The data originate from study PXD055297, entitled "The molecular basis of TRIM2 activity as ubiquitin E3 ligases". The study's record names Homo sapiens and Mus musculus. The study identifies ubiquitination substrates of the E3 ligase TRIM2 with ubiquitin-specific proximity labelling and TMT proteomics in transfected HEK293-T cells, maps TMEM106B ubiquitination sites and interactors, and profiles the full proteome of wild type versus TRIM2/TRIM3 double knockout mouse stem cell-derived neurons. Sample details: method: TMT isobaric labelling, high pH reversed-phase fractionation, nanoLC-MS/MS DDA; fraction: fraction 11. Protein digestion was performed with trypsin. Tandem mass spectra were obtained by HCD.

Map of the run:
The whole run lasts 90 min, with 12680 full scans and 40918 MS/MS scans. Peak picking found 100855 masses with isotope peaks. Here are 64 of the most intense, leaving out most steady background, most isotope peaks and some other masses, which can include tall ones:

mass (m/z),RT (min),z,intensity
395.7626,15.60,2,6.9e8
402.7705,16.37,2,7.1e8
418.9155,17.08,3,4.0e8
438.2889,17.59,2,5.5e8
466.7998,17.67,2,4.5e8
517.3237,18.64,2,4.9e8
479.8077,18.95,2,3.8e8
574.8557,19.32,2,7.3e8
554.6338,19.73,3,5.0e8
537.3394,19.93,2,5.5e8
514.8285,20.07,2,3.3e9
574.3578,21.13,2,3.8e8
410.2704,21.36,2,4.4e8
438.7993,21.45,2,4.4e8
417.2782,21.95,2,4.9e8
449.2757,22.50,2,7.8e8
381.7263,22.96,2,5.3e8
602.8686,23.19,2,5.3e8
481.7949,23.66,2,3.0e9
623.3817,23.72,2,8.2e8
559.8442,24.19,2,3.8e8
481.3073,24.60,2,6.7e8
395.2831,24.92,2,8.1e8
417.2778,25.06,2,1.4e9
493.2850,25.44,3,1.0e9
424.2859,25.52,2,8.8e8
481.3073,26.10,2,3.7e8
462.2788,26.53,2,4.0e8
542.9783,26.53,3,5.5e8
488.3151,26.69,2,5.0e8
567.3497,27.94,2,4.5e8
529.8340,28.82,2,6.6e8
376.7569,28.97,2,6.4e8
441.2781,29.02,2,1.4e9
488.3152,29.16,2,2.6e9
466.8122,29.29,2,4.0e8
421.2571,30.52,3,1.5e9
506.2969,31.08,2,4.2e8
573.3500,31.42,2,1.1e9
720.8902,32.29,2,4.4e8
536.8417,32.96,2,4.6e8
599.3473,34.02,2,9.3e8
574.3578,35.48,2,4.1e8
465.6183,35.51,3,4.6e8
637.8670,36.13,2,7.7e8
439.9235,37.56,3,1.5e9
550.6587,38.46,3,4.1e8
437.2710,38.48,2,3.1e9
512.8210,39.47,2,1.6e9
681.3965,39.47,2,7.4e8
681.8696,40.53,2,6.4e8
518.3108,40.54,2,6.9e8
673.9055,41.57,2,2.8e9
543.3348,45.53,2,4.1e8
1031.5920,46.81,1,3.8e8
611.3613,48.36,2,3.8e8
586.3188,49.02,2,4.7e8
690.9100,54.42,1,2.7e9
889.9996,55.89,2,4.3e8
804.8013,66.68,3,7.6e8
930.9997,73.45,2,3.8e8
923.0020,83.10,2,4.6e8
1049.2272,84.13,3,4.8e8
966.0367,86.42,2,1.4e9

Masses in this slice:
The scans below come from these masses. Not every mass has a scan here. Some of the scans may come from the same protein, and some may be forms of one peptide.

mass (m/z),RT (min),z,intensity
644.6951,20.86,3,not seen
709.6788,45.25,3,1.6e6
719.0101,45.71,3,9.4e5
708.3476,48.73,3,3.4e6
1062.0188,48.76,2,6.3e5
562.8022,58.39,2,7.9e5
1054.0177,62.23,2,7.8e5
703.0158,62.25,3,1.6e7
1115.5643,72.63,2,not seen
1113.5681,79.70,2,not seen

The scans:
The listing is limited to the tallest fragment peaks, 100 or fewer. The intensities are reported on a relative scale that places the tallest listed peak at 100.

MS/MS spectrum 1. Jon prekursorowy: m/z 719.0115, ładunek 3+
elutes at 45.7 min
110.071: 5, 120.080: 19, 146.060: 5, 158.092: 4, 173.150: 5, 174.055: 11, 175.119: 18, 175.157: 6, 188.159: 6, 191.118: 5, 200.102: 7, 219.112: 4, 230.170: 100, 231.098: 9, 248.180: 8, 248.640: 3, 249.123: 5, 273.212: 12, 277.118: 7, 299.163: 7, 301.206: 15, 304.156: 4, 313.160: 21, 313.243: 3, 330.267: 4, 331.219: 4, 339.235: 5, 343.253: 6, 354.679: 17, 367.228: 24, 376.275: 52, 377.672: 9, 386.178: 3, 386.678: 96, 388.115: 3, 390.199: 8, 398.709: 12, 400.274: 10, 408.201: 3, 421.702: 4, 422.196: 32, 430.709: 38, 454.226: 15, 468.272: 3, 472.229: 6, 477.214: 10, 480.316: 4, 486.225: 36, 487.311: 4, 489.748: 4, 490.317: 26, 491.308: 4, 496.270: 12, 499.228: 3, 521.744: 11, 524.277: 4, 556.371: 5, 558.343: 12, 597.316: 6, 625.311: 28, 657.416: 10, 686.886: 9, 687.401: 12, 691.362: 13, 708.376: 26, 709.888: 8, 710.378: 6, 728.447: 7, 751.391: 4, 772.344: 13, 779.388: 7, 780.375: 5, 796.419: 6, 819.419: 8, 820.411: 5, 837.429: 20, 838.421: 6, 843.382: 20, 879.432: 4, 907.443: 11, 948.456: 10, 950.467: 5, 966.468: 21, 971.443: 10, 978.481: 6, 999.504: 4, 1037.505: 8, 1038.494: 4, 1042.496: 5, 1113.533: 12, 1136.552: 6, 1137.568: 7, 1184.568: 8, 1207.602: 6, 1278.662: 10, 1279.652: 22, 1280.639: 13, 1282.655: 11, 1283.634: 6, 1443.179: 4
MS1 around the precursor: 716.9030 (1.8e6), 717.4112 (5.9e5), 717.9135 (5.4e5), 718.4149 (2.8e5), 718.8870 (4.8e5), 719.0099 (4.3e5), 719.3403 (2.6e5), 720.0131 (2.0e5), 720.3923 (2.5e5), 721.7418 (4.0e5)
Top hit: [TMT6plex]-HEEM[Oxidation]AQAFEEW[Dioxidation]NK[TMT6plex]
Chance of being right: 90%
Labelled peaks: 376.275 [y1 +K[TMT6plex]], 490.317 [y2 +N], 837.429 [y4 +EW[Dioxidation]], 966.468 [y5 +E], 1113.533 [y6 +F], 1184.568 [y7 +A], 367.228 [b1 +[TMT6plex]-H], 496.270 [b2 +E], 248.640 [b2++], 625.311 [b3 +E], 313.160 [b3++], 772.344 [b4 +M[Oxidation]], 386.678 [b4++], 843.382 [b5 +A], 422.196 [b5++], 971.443 [b6 +Q], 486.225 [b6++], 521.744 [b7++ +A], 691.362 [y3-NH3], 819.419 [y4-H2O], 948.456 [y5-H2O], 304.156 [b3-H2O++], 377.672 [b4-H2O++], 779.388 [b5-CH4SO], 907.443 [b6-CH4SO], 978.481 [b7-CH4SO], 339.235 [a1], 468.272 [a2], 597.316 [a3], 191.118 [AF-CO internal], 200.102 [AQ internal], 219.112 [AF internal], 249.123 [FE-CO internal], 277.118 [FE internal], 110.071 [imm(H)], 120.080 [imm(F)], 230.170 [whole tag]

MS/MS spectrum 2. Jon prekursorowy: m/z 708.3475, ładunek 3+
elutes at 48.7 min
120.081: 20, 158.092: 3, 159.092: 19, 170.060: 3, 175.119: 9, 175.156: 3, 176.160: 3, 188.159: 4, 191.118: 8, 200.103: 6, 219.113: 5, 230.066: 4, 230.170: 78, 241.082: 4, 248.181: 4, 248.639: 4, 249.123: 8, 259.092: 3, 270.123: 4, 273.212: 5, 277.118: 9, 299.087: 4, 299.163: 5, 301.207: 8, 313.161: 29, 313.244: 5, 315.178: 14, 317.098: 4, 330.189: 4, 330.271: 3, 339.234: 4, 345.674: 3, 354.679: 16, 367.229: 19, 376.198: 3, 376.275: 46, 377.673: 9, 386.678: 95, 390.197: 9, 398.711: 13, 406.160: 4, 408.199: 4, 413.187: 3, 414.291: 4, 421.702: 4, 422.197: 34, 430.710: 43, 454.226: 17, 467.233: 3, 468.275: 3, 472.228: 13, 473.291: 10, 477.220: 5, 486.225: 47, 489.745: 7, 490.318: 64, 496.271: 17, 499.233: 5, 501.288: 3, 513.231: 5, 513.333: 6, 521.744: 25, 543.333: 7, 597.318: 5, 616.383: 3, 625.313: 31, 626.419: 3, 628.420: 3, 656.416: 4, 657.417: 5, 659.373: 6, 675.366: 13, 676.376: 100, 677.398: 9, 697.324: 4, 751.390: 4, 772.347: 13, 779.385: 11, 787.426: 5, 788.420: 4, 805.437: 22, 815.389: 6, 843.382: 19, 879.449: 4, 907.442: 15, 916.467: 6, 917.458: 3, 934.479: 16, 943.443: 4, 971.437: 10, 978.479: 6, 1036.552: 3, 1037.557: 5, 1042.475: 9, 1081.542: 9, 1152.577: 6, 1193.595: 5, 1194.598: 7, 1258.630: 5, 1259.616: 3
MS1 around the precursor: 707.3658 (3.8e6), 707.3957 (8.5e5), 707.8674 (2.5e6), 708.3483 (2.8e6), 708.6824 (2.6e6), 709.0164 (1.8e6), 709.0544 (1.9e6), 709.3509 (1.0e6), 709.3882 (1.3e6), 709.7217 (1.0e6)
Relative to scan 1, the neutral mass is about 31.99 Da lighter. Shared peaks include that scan's b4++, b5, b5++, b6, b6++, b7++, y1 and y2. Shifted by that mass: scan 1's y4 to 805.437, y5 to 934.479, y6 to 1081.542, y7 to 1152.577.
Top hit: [TMT6plex]-HEEM[Oxidation]AQAFEEWNK[TMT6plex]
Chance of being right: 99%
Labelled peaks: 376.275 [y1 +K[TMT6plex]], 490.318 [y2 +N], 805.437 [y4 +EW], 934.479 [y5 +E], 1081.542 [y6 +F], 1152.577 [y7 +A], 367.229 [b1 +[TMT6plex]-H], 496.271 [b2 +E], 248.639 [b2++], 625.313 [b3 +E], 313.161 [b3++], 772.347 [b4 +M[Oxidation]], 386.678 [b4++], 843.382 [b5 +A], 422.197 [b5++], 971.437 [b6 +Q], 486.225 [b6++], 1042.475 [b7 +A], 521.744 [b7++], 473.291 [y2-NH3], 659.373 [y3-NH3], 330.189 [y3-NH3++], 787.426 [y4-H2O], 788.420 [y4-NH3], 916.467 [y5-H2O], 917.458 [y5-NH3], 377.673 [b4-H2O++], 779.385 [b5-CH4SO], 413.187 [b5-H2O++], 907.442 [b6-CH4SO], 477.220 [b6-H2O++], 978.479 [b7-CH4SO], 513.231 [b7-NH3++], 339.234 [a1], 468.275 [a2], 597.318 [a3], 815.389 [a5], 943.443 [a6], 191.118 [AF-CO internal], 200.103 [AQ internal], 219.113 [AF internal], 241.082 [EE-H2O internal], 249.123 [FE-CO internal], 259.092 [EE internal], 277.118 [FE internal], 406.160 [FEE internal], 120.081 [imm(F)], 159.092 [imm(W)], 230.170 [whole tag]

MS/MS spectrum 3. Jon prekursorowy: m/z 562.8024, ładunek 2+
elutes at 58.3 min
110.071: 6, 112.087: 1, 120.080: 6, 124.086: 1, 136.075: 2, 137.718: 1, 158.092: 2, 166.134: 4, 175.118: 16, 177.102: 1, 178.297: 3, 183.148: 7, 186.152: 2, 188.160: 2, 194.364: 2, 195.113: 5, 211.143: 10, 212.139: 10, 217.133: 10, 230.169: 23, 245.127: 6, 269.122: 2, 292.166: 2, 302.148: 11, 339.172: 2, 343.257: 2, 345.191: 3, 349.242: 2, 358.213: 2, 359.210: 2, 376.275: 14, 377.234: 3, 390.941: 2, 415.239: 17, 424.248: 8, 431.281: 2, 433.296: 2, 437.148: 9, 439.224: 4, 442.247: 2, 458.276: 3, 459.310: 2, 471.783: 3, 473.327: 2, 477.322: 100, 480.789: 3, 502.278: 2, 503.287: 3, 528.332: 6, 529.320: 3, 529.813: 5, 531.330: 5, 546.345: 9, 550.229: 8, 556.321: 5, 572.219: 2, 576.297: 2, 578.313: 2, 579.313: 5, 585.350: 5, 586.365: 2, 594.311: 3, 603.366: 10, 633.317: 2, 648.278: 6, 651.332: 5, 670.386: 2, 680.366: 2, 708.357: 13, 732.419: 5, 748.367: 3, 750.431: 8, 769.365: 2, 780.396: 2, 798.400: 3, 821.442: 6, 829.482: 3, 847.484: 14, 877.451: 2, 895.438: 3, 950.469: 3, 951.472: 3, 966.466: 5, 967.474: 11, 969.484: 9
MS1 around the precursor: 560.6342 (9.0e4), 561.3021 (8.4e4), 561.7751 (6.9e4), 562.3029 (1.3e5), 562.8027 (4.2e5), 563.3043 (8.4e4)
Top hit: [TMT6plex]-FAMELER
Chance of being right: 90%
Labelled peaks: 175.118 [y1 +R], 339.172 [y5++], 748.367 [y6 +A], 377.234 [b1 +[TMT6plex]-F], 579.313 [b3 +AM], 708.357 [b4 +E], 821.442 [b5 +L], 950.469 [b6 +E], 158.092 [y1-NH3], 349.242 [a1], 680.366 [a4], 112.087 [imm(R-NH3)], 120.080 [imm(F)], 230.169 [whole tag], 951.472 [b6 M+1]

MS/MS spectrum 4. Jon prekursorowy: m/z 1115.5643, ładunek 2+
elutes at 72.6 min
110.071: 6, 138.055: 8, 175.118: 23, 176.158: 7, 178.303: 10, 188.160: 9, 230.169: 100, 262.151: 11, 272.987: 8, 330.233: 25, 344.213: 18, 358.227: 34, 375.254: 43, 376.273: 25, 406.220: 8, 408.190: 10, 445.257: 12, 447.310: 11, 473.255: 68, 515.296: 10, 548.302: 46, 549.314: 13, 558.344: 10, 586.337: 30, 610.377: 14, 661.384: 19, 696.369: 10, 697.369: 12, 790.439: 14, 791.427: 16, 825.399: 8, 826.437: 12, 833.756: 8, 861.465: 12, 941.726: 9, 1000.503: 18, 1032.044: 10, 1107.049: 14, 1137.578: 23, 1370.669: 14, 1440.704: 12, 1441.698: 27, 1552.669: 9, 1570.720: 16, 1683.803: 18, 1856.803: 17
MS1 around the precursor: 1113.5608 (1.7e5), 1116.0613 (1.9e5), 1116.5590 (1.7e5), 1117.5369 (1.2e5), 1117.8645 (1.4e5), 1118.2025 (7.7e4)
Top hit: [TMT6plex]-QW[Trp->Kynurenin]LEASSQLEEASIYSR
Chance of being right: 90%
Labelled peaks: 175.118 [y1 +R], 262.151 [y2 +S], 696.369 [y6], 825.399 [y7 +E], 1440.704 [y13], 358.227 [b1 +[TMT6plex]-Q], 548.302 [b2 +W[Trp->Kynurenin]], 661.384 [b3 +L], 790.439 [b4 +E], 861.465 [b5 +A], 408.190 [y3-NH3], 330.233 [a1], 1107.049 [p-NH3++], 230.169 [whole tag]

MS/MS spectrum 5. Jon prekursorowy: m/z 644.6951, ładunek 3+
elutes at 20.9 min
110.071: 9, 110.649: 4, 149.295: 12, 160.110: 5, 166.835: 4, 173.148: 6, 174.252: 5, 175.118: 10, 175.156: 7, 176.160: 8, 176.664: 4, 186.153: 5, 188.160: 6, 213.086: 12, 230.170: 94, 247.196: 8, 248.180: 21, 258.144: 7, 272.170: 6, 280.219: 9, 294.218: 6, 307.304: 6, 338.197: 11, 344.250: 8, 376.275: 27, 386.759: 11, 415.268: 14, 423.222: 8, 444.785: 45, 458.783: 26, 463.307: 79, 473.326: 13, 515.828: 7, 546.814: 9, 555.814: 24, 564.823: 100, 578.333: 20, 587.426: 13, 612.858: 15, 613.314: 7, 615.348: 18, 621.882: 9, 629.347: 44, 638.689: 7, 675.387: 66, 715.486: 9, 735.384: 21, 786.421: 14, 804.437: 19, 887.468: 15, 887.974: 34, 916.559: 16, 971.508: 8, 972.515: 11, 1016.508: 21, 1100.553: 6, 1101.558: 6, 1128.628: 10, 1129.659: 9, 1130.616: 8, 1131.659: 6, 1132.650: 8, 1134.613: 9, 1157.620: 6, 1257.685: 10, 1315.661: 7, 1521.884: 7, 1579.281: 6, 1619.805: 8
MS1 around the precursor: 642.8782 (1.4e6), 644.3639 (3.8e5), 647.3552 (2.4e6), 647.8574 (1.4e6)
Top hit: [TMT6plex]-K[TMT6plex]QGGSPDEPDSK[TMT6plex]
Chance of being right: 99%
Labelled peaks: 376.275 [y1 +K[TMT6plex]], 463.307 [y2 +S], 578.333 [y3 +D], 675.387 [y4 +P], 338.197 [y4++], 804.437 [y5 +E], 1016.508 [y7 +PD], 587.426 [b1 +[TMT6plex]-K[TMT6plex]], 294.218 [b1++], 715.486 [b2 +Q], 386.759 [b3++ +G], 415.268 [b4++ +G], 916.559 [b5 +S], 458.783 [b5++], 564.823 [b7++ +PD], 1257.685 [b8 +E], 629.347 [b8++], 735.384 [b10++ +PD], 786.421 [y5-H2O], 555.814 [b7-H2O++], 638.689 [p-H2O+++], 213.086 [PD internal], 230.170 [whole tag]

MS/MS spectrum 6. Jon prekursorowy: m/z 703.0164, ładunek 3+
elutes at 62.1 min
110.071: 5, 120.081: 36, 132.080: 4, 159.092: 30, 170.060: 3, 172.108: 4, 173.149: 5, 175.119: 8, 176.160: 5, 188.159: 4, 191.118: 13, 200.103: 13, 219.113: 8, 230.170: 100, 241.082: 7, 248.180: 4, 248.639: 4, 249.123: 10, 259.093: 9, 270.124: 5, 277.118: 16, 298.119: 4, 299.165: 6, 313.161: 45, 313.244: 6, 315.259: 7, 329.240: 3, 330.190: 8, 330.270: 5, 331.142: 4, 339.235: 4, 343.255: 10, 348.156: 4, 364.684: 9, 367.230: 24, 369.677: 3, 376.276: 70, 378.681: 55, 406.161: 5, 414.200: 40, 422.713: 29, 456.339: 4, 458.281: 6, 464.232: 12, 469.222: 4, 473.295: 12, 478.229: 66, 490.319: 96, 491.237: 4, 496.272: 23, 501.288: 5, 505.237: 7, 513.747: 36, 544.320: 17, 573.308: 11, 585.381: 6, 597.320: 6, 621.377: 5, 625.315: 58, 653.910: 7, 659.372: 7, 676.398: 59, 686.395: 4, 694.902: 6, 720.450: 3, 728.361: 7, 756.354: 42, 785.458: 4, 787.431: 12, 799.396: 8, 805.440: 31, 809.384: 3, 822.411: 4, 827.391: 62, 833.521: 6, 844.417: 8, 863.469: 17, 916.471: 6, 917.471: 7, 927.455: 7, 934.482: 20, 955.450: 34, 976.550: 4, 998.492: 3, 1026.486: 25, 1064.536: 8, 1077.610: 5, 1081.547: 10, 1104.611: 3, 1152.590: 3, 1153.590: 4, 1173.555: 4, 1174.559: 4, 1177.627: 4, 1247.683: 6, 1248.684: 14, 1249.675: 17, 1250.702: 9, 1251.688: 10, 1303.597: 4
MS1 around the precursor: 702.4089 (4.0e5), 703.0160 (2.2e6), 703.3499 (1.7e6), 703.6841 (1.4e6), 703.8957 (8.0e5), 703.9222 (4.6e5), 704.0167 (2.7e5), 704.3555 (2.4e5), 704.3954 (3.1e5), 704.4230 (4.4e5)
Compared with scan 2, the neutral mass is about 15.99 Da lighter. The peaks in common include that scan's b3, b3++, y1, y2, y4, y5, y6 and y7. Moved by the same mass, divided by the ion's charge: scan 2's b4 to 756.354, b4++ to 378.681, b5 to 827.391, b5++ to 414.200, b6 to 955.450.
Top hit: [TMT6plex]-HEEMAQAFEEWNK[TMT6plex]
Chance of being right: 99%
Labelled peaks: 376.276 [y1 +K[TMT6plex]], 490.319 [y2 +N], 676.398 [y3 +W], 805.440 [y4 +E], 934.482 [y5 +E], 1081.547 [y6 +F], 1152.590 [y7 +A], 367.230 [b1 +[TMT6plex]-H], 496.272 [b2 +E], 248.639 [b2++], 625.315 [b3 +E], 313.161 [b3++], 756.354 [b4 +M], 378.681 [b4++], 827.391 [b5 +A], 414.200 [b5++], 955.450 [b6 +Q], 478.229 [b6++], 1026.486 [b7 +A], 513.747 [b7++], 1173.555 [b8 +F], 473.295 [y2-NH3], 659.372 [y3-NH3], 330.190 [y3-NH3++], 787.431 [y4-H2O], 916.471 [y5-H2O], 369.677 [b4-H2O++], 809.384 [b5-H2O], 469.222 [b6-H2O++], 505.237 [b7-NH3++], 339.235 [a1], 597.320 [a3], 728.361 [a4], 799.396 [a5], 927.455 [a6], 998.492 [a7], 172.108 [AQ-CO internal], 191.118 [AF-CO internal], 200.103 [AQ internal], 219.113 [AF internal], 241.082 [EE-H2O internal], 249.123 [FE-CO internal], 259.093 [EE internal], 277.118 [FE internal], 331.142 [MAQ internal], 348.156 [AFE internal], 406.161 [FEE internal], 110.071 [imm(H)], 120.081 [imm(F)], 159.092 [imm(W)], 230.170 [whole tag], 917.471 [y5-H2O M+1], 1153.590 [y7 M+1], 1174.559 [b8 M+1]

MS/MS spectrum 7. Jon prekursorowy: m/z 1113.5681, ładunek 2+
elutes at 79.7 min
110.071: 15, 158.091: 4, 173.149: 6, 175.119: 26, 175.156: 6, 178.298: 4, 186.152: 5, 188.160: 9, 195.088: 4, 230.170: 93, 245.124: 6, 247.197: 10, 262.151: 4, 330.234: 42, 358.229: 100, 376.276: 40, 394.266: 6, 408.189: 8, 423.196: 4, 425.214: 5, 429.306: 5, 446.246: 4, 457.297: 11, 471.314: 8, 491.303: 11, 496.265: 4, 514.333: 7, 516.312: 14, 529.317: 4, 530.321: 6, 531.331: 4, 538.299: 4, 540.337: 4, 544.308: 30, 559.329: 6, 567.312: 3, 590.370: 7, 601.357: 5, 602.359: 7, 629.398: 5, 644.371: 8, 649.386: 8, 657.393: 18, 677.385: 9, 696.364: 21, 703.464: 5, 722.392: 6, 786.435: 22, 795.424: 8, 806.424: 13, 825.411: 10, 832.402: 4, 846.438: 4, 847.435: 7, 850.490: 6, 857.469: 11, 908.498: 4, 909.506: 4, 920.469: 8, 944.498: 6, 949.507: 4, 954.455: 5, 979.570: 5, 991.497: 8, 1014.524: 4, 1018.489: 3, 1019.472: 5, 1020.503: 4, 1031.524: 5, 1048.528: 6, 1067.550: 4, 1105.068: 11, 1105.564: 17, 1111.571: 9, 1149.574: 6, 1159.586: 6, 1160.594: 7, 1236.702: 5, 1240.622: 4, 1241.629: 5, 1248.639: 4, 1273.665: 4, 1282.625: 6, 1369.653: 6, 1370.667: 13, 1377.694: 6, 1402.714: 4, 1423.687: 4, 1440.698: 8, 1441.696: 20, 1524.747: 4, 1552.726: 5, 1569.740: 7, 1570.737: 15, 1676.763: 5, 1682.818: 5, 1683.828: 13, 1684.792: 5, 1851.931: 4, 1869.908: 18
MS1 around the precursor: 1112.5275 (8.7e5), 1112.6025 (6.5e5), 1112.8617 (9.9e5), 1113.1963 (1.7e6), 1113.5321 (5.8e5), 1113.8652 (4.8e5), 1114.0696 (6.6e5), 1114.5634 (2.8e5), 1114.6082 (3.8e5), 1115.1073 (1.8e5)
Against scan 4, the neutral mass is about 3.99 Da lighter. Shared peaks include that scan's b1, y1, y2, y6, y7 and y13. Shifted by that mass: scan 4's b2 to 544.308, b3 to 657.393, b4 to 786.435, b5 to 857.469.
Top hit: [TMT6plex]-QWLEASSQLEEASIYSR
Chance of being right: 99%
Labelled peaks: 175.119 [y1 +R], 262.151 [y2 +S], 425.214 [y3 +Y], 538.299 [y4 +I], 696.364 [y6 +AS], 825.411 [y7 +E], 954.455 [y8 +E], 1067.550 [y9 +L], 1282.625 [y11 +SQ], 1369.653 [y12 +S], 1440.698 [y13 +A], 1569.740 [y14 +E], 1682.818 [y15 +L], 358.229 [b1 +[TMT6plex]-Q], 544.308 [b2 +W], 657.393 [b3 +L], 786.435 [b4 +E], 857.469 [b5 +A], 944.498 [b6 +S], 1031.524 [b7 +S], 1159.586 [b8 +Q], 158.091 [y1-NH3], 245.124 [y2-NH3], 408.189 [y3-NH3], 1423.687 [y13-NH3], 1552.726 [y14-NH3], 330.234 [a1], 516.312 [a2], 629.398 [a3], 230.170 [whole tag], 1160.594 [b8 M+1]

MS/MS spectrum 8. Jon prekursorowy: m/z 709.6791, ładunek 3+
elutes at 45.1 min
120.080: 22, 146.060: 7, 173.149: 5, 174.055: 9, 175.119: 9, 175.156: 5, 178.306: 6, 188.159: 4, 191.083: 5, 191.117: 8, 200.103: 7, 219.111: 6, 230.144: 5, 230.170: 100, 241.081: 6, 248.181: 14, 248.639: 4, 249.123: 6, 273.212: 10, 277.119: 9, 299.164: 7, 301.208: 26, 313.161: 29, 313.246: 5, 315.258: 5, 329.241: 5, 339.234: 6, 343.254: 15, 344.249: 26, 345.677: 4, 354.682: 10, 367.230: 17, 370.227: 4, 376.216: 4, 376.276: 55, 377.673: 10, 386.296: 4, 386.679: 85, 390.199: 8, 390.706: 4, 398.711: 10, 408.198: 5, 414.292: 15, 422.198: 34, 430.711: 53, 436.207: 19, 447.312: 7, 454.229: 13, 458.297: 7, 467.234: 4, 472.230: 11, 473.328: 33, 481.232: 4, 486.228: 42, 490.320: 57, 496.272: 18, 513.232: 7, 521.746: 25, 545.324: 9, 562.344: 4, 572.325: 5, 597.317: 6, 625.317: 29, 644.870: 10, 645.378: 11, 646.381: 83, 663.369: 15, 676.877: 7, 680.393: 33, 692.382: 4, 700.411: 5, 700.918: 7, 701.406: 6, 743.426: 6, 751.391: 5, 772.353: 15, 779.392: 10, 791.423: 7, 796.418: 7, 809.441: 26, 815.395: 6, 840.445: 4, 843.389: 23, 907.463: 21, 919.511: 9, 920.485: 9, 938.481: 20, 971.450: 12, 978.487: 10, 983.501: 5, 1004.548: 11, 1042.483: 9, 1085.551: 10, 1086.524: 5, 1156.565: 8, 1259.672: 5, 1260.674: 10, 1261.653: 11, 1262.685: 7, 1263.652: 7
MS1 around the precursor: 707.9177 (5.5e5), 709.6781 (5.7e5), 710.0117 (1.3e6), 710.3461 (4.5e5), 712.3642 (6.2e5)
Against scan 2, this peptide measures about 3.99 Da heavier. The peaks in common include scan 2's b5, b5++, b6, b6++, b7, b7++, y1 and y2. Moved by the same mass: scan 2's y4 to 809.441, y5 to 938.481, y6 to 1085.551.
Top hit: [TMT6plex]-HEEM[Oxidation]AQAFEEW[Trp->Kynurenin]NK[TMT6plex]
Chance of being right: 90%
Labelled peaks: 376.276 [y1 +K[TMT6plex]], 490.320 [y2 +N], 680.393 [y3 +W[Trp->Kynurenin]], 809.441 [y4 +E], 938.481 [y5 +E], 1085.551 [y6 +F], 367.230 [b1 +[TMT6plex]-H], 496.272 [b2 +E], 248.639 [b2++], 625.317 [b3 +E], 313.161 [b3++], 772.353 [b4 +M[Oxidation]], 386.679 [b4++], 843.389 [b5 +A], 422.198 [b5++], 971.450 [b6 +Q], 486.228 [b6++], 1042.483 [b7 +A], 521.746 [b7++], 663.369 [y3-NH3], 791.423 [y4-H2O], 377.673 [b4-H2O++], 779.392 [b5-CH4SO], 978.487 [b7-CH4SO], 513.232 [b7-NH3++], 339.234 [a1], 597.317 [a3], 815.395 [a5], 191.117 [AF-CO internal], 200.103 [AQ internal], 219.111 [AF internal], 249.123 [FE-CO internal], 277.119 [FE internal], 120.080 [imm(F)], 230.170 [whole tag]

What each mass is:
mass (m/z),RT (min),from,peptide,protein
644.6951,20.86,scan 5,[TMT6plex]-K[TMT6plex]QGGSPDEPDSK[TMT6plex],Akap8l
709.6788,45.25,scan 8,[TMT6plex]-HEEM[Oxidation]AQAFEEW[Trp->Kynurenin]NK[TMT6plex],Pgd
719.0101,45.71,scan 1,[TMT6plex]-HEEM[Oxidation]AQAFEEW[Dioxidation]NK[TMT6plex],Pgd
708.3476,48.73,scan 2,[TMT6plex]-HEEM[Oxidation]AQAFEEWNK[TMT6plex],Pgd
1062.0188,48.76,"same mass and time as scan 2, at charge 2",[TMT6plex]-HEEM[Oxidation]AQAFEEWNK[TMT6plex],Pgd
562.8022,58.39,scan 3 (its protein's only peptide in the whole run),[TMT6plex]-FAMELER,Polk (rests on one peptide)
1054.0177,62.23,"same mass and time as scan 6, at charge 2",[TMT6plex]-HEEMAQAFEEWNK[TMT6plex],Pgd
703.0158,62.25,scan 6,[TMT6plex]-HEEMAQAFEEWNK[TMT6plex],Pgd
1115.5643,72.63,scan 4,[TMT6plex]-QW[Trp->Kynurenin]LEASSQLEEASIYSR,Abhd16a
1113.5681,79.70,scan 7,[TMT6plex]-QWLEASSQLEEASIYSR,Abhd16a